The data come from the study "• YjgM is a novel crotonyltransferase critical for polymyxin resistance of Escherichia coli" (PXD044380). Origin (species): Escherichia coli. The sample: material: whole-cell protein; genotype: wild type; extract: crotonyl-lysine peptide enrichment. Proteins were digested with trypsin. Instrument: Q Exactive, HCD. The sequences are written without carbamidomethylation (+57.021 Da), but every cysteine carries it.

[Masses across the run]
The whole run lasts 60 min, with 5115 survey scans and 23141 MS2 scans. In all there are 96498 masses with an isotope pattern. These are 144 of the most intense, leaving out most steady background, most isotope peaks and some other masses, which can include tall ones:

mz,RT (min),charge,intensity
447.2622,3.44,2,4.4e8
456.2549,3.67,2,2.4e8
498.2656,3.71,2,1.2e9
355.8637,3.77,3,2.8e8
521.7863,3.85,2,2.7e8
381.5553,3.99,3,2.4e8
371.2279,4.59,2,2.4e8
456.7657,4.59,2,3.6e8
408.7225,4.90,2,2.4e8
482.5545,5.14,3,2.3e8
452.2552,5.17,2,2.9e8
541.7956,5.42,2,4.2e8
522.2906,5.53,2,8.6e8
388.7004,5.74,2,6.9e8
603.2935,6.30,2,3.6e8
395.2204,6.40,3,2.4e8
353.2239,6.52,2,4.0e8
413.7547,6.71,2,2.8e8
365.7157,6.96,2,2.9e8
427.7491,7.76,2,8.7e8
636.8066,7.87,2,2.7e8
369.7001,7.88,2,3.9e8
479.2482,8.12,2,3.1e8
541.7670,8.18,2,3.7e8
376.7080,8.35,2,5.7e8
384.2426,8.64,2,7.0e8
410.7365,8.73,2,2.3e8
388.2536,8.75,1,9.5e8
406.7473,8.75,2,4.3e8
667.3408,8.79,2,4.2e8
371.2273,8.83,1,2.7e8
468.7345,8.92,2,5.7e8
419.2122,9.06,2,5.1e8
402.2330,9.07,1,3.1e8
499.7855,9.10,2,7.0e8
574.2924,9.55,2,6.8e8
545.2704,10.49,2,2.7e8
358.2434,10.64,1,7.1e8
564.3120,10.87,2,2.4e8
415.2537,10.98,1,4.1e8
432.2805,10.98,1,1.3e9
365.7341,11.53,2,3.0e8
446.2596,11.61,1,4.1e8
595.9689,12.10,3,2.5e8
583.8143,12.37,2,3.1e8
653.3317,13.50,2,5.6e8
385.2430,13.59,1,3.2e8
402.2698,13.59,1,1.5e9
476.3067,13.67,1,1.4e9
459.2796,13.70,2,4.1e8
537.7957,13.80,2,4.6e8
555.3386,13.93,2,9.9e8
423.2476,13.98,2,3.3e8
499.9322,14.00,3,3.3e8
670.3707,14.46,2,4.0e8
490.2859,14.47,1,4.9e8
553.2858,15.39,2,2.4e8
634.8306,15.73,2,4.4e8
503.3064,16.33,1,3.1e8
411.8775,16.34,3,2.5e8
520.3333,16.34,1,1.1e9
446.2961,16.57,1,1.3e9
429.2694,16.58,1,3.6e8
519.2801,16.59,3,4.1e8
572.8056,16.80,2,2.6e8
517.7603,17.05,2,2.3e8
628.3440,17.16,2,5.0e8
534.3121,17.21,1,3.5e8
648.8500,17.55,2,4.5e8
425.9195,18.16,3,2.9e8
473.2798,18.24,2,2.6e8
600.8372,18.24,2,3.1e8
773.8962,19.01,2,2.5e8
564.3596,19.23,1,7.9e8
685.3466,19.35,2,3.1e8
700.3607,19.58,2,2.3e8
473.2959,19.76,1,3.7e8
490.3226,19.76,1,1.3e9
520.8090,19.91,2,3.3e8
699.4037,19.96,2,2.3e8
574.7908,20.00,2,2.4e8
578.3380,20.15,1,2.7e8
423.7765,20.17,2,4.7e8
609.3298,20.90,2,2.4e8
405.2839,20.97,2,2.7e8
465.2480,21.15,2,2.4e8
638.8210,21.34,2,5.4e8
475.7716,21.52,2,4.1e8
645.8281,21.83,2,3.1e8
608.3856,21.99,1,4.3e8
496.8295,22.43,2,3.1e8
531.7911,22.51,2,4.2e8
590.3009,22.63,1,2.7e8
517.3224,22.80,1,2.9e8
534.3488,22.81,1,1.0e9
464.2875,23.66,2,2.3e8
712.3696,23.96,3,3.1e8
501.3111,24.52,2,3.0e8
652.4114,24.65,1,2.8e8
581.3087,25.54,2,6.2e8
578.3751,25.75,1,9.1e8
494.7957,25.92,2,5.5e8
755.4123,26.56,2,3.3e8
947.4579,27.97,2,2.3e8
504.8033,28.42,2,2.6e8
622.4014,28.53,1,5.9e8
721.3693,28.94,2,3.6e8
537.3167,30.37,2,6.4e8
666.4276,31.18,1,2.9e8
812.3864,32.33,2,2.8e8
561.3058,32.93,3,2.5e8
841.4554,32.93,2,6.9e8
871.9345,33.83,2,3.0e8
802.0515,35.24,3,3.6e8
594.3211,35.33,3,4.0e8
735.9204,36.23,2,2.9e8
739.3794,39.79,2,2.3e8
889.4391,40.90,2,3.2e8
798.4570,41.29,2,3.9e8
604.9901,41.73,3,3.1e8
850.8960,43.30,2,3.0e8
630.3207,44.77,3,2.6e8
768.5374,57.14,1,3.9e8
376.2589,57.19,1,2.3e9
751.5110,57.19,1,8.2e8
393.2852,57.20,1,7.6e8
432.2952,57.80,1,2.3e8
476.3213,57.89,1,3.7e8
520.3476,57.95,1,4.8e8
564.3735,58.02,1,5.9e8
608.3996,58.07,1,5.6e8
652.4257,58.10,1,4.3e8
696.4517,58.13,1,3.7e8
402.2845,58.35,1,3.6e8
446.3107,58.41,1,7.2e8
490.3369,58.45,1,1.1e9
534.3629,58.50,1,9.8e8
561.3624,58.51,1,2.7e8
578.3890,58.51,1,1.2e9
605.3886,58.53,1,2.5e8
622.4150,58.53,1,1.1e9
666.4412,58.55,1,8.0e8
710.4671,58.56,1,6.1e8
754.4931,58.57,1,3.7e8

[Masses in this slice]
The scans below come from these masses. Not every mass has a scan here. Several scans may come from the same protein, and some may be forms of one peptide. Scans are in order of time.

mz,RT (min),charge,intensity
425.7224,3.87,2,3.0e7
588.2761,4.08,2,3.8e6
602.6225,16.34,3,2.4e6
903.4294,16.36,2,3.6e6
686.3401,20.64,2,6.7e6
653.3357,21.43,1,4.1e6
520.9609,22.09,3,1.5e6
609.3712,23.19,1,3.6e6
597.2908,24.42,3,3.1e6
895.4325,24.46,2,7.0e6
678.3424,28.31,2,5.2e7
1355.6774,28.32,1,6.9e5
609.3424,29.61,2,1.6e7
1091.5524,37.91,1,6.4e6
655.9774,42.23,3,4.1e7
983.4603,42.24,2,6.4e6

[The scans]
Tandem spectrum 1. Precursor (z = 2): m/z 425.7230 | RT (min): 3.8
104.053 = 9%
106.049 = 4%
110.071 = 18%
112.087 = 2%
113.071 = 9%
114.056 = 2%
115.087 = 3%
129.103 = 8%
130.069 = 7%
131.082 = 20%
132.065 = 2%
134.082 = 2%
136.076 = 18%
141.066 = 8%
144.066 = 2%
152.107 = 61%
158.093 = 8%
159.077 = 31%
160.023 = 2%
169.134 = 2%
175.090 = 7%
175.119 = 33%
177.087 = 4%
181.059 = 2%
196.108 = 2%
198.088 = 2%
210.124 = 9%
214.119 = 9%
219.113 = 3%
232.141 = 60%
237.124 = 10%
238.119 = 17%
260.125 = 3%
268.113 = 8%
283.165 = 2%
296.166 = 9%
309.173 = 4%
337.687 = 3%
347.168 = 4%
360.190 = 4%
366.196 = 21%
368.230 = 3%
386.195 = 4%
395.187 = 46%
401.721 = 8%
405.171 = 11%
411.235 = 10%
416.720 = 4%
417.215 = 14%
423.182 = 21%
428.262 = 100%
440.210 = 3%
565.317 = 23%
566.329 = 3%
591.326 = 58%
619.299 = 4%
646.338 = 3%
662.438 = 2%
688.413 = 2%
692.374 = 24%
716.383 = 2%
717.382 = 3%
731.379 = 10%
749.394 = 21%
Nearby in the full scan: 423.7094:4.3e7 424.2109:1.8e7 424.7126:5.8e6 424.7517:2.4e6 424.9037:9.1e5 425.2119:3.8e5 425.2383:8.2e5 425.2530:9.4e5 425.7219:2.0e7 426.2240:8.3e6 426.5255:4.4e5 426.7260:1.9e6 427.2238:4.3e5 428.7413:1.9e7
Peak annotations:
ion	m/z
imm. R-NH3	112.09
a2	131.08
imm. Y	136.08
b2-H2O	141.07
y1-NH3	158.09
b2	159.08
y1	175.12
y2	232.14
b3	260.13
y4²⁺	296.17
y5-H2O²⁺	337.69
internal-YK(+68.03)	360.19
y6-H2O²⁺	366.20
y3-NH3	411.24
prec-H2O²⁺	416.72
prec-NH3²⁺	417.22
y3	428.26
y4	591.33
y5	692.37
y6-H2O	731.38
y6	749.39
Call: TGTYK(+68.03)GR, probability 0.90
Protein: Purine nucleoside phosphorylase DeoD-type (deoD, P0ABP9)

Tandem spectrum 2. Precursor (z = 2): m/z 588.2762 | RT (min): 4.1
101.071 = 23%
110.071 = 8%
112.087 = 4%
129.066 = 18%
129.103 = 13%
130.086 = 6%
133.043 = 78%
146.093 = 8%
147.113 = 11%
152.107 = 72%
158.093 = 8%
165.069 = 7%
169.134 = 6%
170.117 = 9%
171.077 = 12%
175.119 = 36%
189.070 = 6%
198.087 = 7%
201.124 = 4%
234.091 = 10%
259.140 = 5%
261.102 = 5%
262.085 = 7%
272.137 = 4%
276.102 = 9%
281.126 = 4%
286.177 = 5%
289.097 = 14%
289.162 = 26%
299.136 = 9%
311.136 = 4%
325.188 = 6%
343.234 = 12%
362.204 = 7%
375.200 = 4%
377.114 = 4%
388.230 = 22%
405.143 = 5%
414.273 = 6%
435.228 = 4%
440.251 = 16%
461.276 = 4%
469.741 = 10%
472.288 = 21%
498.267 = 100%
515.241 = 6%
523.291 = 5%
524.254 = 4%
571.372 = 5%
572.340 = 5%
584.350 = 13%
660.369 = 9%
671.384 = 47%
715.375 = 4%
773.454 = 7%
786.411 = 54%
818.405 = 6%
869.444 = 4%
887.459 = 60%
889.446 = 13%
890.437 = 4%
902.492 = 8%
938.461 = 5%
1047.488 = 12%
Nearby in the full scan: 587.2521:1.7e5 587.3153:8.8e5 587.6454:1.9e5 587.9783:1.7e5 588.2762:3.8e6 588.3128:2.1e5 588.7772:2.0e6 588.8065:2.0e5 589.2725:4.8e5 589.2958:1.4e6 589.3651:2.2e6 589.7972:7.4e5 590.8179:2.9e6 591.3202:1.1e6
Peak annotations:
ion	m/z
a2	101.07
imm. R-NH3	112.09
b2	129.07
imm. C(cam)	133.04
y1-NH3	158.09
y1	175.12
a3	261.10
y2-NH3	272.14
b3	289.10
y2	289.16
internal-CTD	377.11
y3	388.23
y7-H2O²⁺	435.23
y8-H2O²⁺	515.24
y8²⁺	524.25
y4	584.35
y5	671.38
y6	786.41
y7-H2O	869.44
y7	887.46
y8	1047.49
Call: GACTDSK(+68.03)VNR, probability 0.90
Protein: Purine nucleoside phosphorylase DeoD-type (deoD, P0ABP9)

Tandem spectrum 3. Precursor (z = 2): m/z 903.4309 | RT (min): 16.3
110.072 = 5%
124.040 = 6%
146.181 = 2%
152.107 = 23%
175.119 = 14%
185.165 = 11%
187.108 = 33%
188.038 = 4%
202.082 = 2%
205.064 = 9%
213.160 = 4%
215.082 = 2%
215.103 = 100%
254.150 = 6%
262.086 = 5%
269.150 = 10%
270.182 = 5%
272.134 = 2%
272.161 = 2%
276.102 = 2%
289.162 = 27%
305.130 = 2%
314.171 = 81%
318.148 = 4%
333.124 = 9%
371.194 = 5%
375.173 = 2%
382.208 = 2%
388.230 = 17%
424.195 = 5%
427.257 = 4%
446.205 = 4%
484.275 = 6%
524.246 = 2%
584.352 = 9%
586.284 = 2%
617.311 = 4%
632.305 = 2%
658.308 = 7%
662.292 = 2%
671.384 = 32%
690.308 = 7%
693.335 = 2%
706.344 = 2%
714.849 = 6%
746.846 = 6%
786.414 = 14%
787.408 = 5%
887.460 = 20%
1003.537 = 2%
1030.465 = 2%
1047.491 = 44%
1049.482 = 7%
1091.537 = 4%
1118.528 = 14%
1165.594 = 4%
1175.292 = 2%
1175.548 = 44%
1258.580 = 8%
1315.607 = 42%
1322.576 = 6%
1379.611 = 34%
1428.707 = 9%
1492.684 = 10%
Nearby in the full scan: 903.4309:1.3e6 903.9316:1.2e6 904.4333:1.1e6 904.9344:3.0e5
Against scan 2, this peptide measures about 630.31 Da heavier. Recurring here: scan 2's y2, y3, y4, y5, y6, y7, y8 and y8²⁺.
Peak annotations:
ion	m/z
y1	175.12
internal-VI-CO	185.17
a2	187.11
internal-GM(+15.99)	205.06
internal-VI	213.16
b2	215.10
internal-CT	262.09
internal-VIG	270.18
y2-NH3	272.13
internal-M(+15.99)GA	276.10
y2	289.16
b3	314.17
internal-IGM(+15.99)	318.15
internal-ACT	333.12
internal-IGM(+15.99)G	375.17
y3	388.23
b4	427.26
b5	484.28
y8²⁺	524.25
y4	584.35
y12-CH4SO²⁺	658.31
y5	671.38
y12²⁺	690.31
y13-CH4SO²⁺	714.85
y13²⁺	746.85
y6	786.41
y7	887.46
y8-NH3	1030.47
y8	1047.49
y9	1118.53
y10	1175.55
y11-CH4SO	1258.58
y12-CH4SO	1315.61
y11	1322.58
y12	1379.61
y13	1492.68
Call: DVVIGM(+15.99)GACTDSK(+68.03)VNR, probability 0.99
Protein: Purine nucleoside phosphorylase DeoD-type (deoD, P0ABP9)

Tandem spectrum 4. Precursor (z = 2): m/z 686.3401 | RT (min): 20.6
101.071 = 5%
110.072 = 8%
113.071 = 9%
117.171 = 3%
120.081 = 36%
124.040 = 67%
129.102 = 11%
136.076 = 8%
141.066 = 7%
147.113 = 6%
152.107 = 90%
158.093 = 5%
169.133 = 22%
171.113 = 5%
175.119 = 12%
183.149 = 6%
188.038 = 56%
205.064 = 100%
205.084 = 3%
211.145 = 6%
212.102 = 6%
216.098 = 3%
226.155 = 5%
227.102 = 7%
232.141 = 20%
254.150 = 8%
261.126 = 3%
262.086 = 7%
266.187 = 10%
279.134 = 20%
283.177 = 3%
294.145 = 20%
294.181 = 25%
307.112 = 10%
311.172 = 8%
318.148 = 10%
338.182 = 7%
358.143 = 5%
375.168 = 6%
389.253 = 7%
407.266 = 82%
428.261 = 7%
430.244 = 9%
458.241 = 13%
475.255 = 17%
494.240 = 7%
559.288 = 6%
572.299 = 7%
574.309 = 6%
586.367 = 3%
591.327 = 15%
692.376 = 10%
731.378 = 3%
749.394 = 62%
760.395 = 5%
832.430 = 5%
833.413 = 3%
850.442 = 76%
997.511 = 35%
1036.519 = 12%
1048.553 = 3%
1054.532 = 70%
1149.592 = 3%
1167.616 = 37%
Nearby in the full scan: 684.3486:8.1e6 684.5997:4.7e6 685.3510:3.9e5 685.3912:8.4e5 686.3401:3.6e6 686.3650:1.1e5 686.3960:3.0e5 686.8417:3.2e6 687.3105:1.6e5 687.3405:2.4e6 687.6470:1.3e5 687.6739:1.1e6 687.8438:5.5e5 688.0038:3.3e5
Against scan 1, this peptide measures about 521.23 Da heavier. Shared peaks include that scan's y1, y2, y3, y4, y5 and y6.
Peak annotations:
ion	m/z
imm. F	120.08
imm. Y	136.08
b2-CH4SO	141.07
y1-NH3	158.09
internal-LG	171.11
y1	175.12
b2	205.06
y2	232.14
b3-CH4SO	254.15
internal-M(+15.99)L	261.13
b4-CH4SO	311.17
b3	318.15
b4	375.17
y3	428.26
b5-CH4SO	458.24
b6-CH4SO	559.29
y4	591.33
y5	692.38
y6-H2O	731.38
y6	749.39
y7-H2O	832.43
y7-NH3	833.41
y7	850.44
y8	997.51
y9-H2O	1036.52
y9	1054.53
y10	1167.62
Call: GM(+15.99)LGFTGTYK(+68.03)GR, probability 0.99
Protein: Purine nucleoside phosphorylase DeoD-type (deoD, P0ABP9)

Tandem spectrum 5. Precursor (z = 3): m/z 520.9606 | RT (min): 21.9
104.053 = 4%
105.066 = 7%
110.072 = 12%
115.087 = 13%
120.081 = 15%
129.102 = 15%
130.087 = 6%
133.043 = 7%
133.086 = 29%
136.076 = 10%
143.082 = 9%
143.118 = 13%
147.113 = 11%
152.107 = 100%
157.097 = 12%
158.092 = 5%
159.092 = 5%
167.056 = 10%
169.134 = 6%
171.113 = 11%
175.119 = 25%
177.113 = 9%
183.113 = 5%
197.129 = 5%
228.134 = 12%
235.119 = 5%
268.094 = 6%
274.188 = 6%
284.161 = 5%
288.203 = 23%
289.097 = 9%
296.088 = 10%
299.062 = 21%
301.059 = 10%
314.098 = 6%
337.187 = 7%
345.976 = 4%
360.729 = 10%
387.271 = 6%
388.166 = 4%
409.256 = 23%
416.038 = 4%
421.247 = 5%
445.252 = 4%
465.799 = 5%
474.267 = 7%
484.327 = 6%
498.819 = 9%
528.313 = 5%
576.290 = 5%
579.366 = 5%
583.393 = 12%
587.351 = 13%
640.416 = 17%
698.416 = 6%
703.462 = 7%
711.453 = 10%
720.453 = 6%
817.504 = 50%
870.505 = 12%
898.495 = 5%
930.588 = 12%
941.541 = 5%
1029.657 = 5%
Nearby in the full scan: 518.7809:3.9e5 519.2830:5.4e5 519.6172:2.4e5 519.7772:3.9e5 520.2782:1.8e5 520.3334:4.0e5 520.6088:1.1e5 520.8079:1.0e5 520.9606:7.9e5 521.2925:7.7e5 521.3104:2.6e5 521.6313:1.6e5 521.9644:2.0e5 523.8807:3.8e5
Peak annotations:
ion	m/z
imm. H	110.07
a2	129.10
imm. C(cam)	133.04
b2	157.10
y1-NH3	158.09
y1	175.12
internal-GAV	228.13
y2	288.20
internal-CGA	289.10
y5²⁺	360.73
internal-CGAV	388.17
y6²⁺	409.26
y7²⁺	465.80
y3	484.33
y10²⁺	579.37
y4	583.39
y5	720.45
y6	817.50
y7	930.59
y8	1029.66
Call: VGSCGAVLPHVK(+68.03)LR, probability 0.99
Protein: Purine nucleoside phosphorylase DeoD-type (deoD, P0ABP9)

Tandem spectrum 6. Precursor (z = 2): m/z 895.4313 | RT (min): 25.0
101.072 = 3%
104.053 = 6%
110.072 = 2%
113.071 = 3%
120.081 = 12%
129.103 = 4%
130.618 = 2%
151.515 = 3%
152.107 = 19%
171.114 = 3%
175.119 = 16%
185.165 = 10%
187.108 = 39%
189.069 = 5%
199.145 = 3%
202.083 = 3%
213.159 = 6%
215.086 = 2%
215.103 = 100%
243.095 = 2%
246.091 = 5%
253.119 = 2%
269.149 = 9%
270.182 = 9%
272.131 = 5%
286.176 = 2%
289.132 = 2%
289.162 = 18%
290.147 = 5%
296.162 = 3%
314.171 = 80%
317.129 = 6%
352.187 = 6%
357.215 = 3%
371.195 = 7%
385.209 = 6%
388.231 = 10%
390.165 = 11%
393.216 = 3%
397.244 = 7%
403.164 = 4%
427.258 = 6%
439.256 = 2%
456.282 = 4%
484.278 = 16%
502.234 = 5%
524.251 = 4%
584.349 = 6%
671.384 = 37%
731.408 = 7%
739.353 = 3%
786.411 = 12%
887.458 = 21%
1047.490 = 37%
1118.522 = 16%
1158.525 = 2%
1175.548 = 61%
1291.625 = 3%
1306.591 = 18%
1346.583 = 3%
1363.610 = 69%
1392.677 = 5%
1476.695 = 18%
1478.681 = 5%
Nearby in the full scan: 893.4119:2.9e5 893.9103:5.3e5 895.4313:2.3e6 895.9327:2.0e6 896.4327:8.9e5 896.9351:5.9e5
Relative to scan 3, the neutral mass is about 16.00 Da lighter. Recurring here: scan 3's y4, y5, y6, y7, y8, y8²⁺, y9 and y10. Moved by the same mass: that scan's y11 to 1306.59, y12 to 1363.61, y13 to 1476.70.
Peak annotations:
ion	m/z
imm. M	104.05
internal-IG	171.11
y1	175.12
internal-VI-CO	185.17
a2	187.11
internal-GM	189.07
internal-VV	199.15
internal-VI	213.16
b2	215.10
internal-GMG	246.09
internal-VIG	270.18
a3	286.18
y2	289.16
b3-H2O	296.16
b3	314.17
internal-GMGA	317.13
y3	388.23
b4	427.26
a5	456.28
b5	484.28
y8²⁺	524.25
y4	584.35
y5	671.38
y6	786.41
y7	887.46
y8	1047.49
y9	1118.52
y10-NH3	1158.53
y10	1175.55
y11	1306.59
y12-NH3	1346.58
y12	1363.61
y13	1476.70
Call: DVVIGMGACTDSK(+68.03)VNR, probability 0.99
Protein: Purine nucleoside phosphorylase DeoD-type (deoD, P0ABP9)

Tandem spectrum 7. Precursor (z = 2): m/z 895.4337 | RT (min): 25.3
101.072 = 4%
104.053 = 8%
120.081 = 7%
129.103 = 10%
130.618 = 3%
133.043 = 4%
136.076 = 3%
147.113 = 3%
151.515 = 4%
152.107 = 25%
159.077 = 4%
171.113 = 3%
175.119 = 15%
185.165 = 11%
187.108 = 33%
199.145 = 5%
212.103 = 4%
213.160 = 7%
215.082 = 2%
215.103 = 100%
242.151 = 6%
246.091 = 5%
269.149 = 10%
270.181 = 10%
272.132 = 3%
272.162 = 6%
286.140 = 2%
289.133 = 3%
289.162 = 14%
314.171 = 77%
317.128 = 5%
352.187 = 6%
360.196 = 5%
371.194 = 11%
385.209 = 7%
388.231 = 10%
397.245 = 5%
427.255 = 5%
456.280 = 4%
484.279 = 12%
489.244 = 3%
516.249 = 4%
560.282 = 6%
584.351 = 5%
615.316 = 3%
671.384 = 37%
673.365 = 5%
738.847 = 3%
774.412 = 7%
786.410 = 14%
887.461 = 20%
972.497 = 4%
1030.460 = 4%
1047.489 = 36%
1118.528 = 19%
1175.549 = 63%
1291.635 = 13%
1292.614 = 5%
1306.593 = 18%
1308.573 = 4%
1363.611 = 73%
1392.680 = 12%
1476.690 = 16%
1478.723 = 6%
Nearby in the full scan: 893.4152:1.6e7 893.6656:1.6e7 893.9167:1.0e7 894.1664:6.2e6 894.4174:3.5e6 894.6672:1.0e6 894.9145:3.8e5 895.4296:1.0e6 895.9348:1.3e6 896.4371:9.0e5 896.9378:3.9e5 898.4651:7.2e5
Same precursor as scan 6 and at about the same time. Shared peaks include that scan's y6, y7, y8, y9, y10, y11, y12 and y13.
Peak annotations:
ion	m/z
imm. M	104.05
imm. C(cam)	133.04
internal-IG	171.11
y1	175.12
internal-VI-CO	185.17
a2	187.11
internal-VV	199.15
internal-VI	213.16
b2	215.10
internal-GMG	246.09
internal-VIG	270.18
y2-NH3	272.13
y2	289.16
b3	314.17
internal-GMGA	317.13
y3	388.23
b4	427.26
a5	456.28
b5	484.28
y4	584.35
b6	615.32
y5	671.38
y13²⁺	738.85
y6	786.41
y7	887.46
y8-NH3	1030.46
y8	1047.49
y9	1118.53
y10	1175.55
y11	1306.59
y12	1363.61
y13	1476.69
Call: DVVIGMGACTDSK(+68.03)VNR, probability 0.99
Protein: Purine nucleoside phosphorylase DeoD-type (deoD, P0ABP9)

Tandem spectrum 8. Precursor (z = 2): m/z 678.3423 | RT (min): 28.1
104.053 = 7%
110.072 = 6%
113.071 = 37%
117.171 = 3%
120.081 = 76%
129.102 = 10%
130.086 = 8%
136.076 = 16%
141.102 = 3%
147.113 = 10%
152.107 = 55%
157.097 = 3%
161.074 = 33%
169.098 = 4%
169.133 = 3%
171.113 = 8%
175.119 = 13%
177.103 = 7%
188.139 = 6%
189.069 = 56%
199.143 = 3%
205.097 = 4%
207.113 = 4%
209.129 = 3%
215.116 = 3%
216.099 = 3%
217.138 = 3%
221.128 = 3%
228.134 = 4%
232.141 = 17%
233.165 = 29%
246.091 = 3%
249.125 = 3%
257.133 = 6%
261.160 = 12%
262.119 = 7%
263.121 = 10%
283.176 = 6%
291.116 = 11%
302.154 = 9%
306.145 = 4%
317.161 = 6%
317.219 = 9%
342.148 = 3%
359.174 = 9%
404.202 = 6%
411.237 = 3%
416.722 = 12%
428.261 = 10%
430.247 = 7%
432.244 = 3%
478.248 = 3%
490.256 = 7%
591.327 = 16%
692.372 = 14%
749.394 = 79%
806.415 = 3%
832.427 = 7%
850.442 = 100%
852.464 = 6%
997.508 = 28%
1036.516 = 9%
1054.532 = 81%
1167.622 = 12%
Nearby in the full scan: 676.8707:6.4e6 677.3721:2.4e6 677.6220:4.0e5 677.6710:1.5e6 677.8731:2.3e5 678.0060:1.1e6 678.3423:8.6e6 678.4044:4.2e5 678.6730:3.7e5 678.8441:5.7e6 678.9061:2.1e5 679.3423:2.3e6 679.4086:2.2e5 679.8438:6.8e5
Compared with scan 4, this peptide measures about 16.00 Da lighter. Shared peaks include that scan's y3, y4, y5, y6, y7, y8, y9 and y10. Shifted by that mass: scan 4's b2 to 189.07, b3 to 302.15, b4 to 359.17.
Peak annotations:
ion	m/z
imm. M	104.05
imm. F	120.08
imm. Y	136.08
a2	161.07
internal-LG	171.11
y1	175.12
internal-GF-CO	177.10
b2	189.07
internal-GF	205.10
y2-NH3	215.12
internal-FT-CO	221.13
y2	232.14
internal-FT	249.13
b3	302.15
internal-GFT	306.15
b4	359.17
y3-NH3	411.24
y7-H2O²⁺	416.72
y3	428.26
y8-H2O²⁺	490.26
y4	591.33
y5	692.37
y6	749.39
y7-H2O	832.43
y7	850.44
y8	997.51
y9-H2O	1036.52
y9	1054.53
y10	1167.62
Call: GMLGFTGTYK(+68.03)GR, probability 0.99
Protein: Purine nucleoside phosphorylase DeoD-type (deoD, P0ABP9)

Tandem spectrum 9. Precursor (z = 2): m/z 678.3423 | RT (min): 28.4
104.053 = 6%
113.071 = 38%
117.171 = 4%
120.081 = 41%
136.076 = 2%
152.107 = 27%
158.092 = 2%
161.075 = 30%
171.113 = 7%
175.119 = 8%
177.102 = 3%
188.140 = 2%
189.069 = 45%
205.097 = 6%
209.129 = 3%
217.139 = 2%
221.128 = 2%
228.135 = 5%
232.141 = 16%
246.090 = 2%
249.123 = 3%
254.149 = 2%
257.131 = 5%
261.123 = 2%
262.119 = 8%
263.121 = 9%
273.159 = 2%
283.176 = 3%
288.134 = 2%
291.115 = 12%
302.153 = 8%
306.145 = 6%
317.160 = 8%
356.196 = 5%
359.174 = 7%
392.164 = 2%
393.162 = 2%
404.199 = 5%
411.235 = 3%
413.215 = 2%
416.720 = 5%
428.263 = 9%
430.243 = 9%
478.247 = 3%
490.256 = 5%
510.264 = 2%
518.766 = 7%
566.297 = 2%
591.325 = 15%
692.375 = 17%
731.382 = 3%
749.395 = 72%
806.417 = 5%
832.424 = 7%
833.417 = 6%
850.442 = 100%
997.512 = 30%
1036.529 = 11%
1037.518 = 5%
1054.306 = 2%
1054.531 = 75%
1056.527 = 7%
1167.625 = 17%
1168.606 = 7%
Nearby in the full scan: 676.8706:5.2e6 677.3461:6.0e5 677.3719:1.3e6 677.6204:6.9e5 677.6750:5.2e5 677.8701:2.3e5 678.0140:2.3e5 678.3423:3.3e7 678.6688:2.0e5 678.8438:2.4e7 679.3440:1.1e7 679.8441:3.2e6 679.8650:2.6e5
Same precursor as scan 8 and at about the same time. Shared peaks include that scan's y3, y4, y5, y6, y7, y8, y9 and y10.
Peak annotations:
ion	m/z
imm. M	104.05
imm. F	120.08
imm. Y	136.08
y1-NH3	158.09
a2	161.08
internal-LG	171.11
y1	175.12
internal-GF-CO	177.10
b2	189.07
internal-GF	205.10
internal-FT-CO	221.13
y2	232.14
internal-FT	249.12
internal-K(+68.03)G	254.15
internal-GFT-H2O	288.13
b3	302.15
internal-GFT	306.15
b4	359.17
y3-NH3	411.24
y7-H2O²⁺	416.72
y3	428.26
y8-H2O²⁺	490.26
y9-H2O²⁺	518.77
y4	591.33
y5	692.38
y6-H2O	731.38
y6	749.40
y7-H2O	832.42
y7-NH3	833.42
y7	850.44
y8	997.51
y9-H2O	1036.53
y9	1054.53
y10	1167.63
Call: GMLGFTGTYK(+68.03)GR, probability 0.99
Protein: Purine nucleoside phosphorylase DeoD-type (deoD, P0ABP9)

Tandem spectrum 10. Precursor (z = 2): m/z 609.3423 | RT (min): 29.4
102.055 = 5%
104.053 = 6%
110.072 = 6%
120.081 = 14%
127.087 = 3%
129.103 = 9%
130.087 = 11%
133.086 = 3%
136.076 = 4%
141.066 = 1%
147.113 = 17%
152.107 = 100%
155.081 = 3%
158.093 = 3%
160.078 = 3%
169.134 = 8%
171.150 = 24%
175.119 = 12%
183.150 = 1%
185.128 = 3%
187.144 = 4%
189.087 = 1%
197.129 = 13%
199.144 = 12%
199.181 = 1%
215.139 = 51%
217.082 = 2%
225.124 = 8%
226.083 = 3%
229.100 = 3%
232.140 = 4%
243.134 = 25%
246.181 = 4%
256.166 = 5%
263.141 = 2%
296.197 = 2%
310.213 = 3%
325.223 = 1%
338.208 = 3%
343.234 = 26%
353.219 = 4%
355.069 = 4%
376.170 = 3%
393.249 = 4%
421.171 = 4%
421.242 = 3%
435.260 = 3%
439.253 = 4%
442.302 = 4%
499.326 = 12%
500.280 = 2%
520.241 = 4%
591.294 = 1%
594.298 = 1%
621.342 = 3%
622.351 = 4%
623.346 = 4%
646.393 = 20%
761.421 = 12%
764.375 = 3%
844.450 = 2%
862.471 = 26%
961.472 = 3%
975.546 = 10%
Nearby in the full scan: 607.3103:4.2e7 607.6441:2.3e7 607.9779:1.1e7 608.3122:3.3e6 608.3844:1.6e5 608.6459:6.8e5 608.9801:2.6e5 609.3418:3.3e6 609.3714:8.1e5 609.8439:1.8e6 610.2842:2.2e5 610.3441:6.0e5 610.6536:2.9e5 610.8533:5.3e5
Peak annotations:
ion	m/z
a1	102.06
imm. F	120.08
y1-H2O	129.10
y1-NH3	130.09
y1	147.11
internal-TD-CO	189.09
a2	215.14
internal-TD	217.08
b2-H2O	225.12
b2	243.13
internal-VK(+68.03)	296.20
y2-H2O	325.22
b3-H2O	338.21
y2	343.23
internal-GVK(+68.03)	353.22
internal-TDFG	421.17
b4-H2O	439.25
y3	442.30
y4	499.33
y5	646.39
y6	761.42
y7-H2O	844.45
y7	862.47
y8	975.55
Call: ELITDFGVK(+68.03)K, probability 0.99
Protein: Purine nucleoside phosphorylase DeoD-type (deoD, P0ABP9)

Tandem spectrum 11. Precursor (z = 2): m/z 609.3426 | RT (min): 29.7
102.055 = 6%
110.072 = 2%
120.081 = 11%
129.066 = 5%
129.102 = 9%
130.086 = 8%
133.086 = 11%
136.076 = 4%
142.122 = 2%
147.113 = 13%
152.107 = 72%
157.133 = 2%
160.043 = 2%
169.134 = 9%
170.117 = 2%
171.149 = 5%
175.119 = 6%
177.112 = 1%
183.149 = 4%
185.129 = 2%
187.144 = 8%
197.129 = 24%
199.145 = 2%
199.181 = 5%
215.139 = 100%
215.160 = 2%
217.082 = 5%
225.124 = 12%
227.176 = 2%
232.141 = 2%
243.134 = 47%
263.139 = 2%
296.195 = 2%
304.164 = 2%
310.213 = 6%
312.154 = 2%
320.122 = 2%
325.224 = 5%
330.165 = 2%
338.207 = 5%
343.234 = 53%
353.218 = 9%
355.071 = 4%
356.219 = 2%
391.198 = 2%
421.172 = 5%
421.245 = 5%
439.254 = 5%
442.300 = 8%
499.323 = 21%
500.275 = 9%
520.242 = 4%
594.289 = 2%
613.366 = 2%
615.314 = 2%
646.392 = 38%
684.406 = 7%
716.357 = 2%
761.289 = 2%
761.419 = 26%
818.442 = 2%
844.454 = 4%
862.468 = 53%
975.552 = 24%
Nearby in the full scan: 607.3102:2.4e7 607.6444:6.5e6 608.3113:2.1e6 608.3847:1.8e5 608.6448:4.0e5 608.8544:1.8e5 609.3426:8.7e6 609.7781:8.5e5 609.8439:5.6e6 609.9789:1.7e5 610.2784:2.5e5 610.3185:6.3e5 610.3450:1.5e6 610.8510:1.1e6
The same precursor as scan 10 and at about the same time. Shared peaks include scan 10's y1, y2, y3, y4, y5, y6, y7 and y8.
Peak annotations:
ion	m/z
a1	102.06
imm. F	120.08
y1-H2O	129.10
y1-NH3	130.09
y1	147.11
internal-LI-CO	199.18
a2	215.14
internal-TD	217.08
b2-H2O	225.12
internal-LI	227.18
b2	243.13
internal-VK(+68.03)	296.20
internal-FGV	304.16
internal-ITD-H2O	312.15
internal-DFG	320.12
y2-H2O	325.22
internal-ITD	330.17
b3-H2O	338.21
y2	343.23
internal-GVK(+68.03)	353.22
b3	356.22
internal-TDFG	421.17
b4-H2O	439.25
y3	442.30
y4	499.32
y5	646.39
y6	761.42
y7-H2O	844.45
y7	862.47
y8	975.55
Call: ELITDFGVK(+68.03)K, probability 0.99
Protein: Purine nucleoside phosphorylase DeoD-type (deoD, P0ABP9)

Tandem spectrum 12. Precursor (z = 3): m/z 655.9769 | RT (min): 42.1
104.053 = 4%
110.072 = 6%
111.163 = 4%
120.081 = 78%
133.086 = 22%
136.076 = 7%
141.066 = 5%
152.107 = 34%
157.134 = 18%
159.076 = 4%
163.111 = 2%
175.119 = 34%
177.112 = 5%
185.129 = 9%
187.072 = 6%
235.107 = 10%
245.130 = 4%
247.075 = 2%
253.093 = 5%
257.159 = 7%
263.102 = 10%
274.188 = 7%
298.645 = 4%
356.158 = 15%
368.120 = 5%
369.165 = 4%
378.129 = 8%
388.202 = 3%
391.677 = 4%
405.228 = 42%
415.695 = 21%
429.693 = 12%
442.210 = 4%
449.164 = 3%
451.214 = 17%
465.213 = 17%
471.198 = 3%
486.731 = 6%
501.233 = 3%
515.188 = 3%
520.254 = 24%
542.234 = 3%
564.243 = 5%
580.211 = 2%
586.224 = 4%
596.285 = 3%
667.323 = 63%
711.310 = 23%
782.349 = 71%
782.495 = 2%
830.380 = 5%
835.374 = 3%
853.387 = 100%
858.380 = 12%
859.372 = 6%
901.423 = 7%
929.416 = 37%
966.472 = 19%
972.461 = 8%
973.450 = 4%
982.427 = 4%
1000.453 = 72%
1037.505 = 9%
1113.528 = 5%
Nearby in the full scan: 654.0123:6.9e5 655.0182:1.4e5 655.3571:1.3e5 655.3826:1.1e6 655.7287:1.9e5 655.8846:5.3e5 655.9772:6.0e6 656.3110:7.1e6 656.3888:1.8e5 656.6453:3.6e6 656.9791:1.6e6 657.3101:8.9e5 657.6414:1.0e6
Peak annotations:
ion	m/z
imm. M	104.05
imm. H	110.07
imm. F	120.08
internal-AI-CO	157.13
internal-AD-CO	159.08
y1	175.12
internal-AI	185.13
internal-AD	187.07
internal-DF-CO	235.11
internal-DM	247.08
internal-DH	253.09
y2-NH3	257.16
internal-DF	263.10
y2	274.19
b4²⁺	298.65
b5²⁺	356.16
internal-DHD	368.12
internal-DFD	378.13
y3-NH3	388.20
y6²⁺	391.68
y3	405.23
b6²⁺	429.69
internal-ADFD	449.16
b7²⁺	465.21
internal-HDFA	471.20
internal-DHDF	515.19
y4	520.25
internal-K(+68.03)DHD	564.24
b4	596.29
y5	667.32
b5	711.31
y6	782.35
a6	830.38
y7-H2O	835.37
y7	853.39
b6	858.38
a7	901.42
b7	929.42
y8	966.47
a8	972.46
b8	1000.45
y9	1037.51
b9	1113.53
Call: FK(+68.03)DHDFAAIADFDMVR, probability 0.99
Protein: Purine nucleoside phosphorylase DeoD-type (deoD, P0ABP9)

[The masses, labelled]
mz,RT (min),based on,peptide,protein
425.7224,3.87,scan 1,TGTYK(+68.03)GR,deoD
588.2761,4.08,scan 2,GACTDSK(+68.03)VNR,deoD
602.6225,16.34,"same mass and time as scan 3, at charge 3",DVVIGM(+15.99)GACTDSK(+68.03)VNR,deoD
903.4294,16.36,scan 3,DVVIGM(+15.99)GACTDSK(+68.03)VNR,deoD
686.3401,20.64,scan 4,GM(+15.99)LGFTGTYK(+68.03)GR,deoD
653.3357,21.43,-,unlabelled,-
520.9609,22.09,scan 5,VGSCGAVLPHVK(+68.03)LR,deoD
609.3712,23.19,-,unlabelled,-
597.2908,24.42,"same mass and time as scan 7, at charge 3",DVVIGMGACTDSK(+68.03)VNR,deoD
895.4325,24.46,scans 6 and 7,DVVIGMGACTDSK(+68.03)VNR,deoD
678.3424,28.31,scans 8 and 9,GMLGFTGTYK(+68.03)GR,deoD
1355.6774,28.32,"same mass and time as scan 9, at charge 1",GMLGFTGTYK(+68.03)GR,deoD
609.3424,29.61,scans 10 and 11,ELITDFGVK(+68.03)K,deoD
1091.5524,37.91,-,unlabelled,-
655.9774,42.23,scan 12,FK(+68.03)DHDFAAIADFDMVR,deoD
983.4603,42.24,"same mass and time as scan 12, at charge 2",FK(+68.03)DHDFAAIADFDMVR,deoD

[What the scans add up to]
- Scans 1, 2, 3, 4, 5, 6, 7, 8, 9, 10, 11 and 12: 7 peptides of Purine nucleoside phosphorylase DeoD-type (deoD, P0ABP9). These scans cover residues 45-56, 76-85, 89-118 and 121-136 of its 239 residues.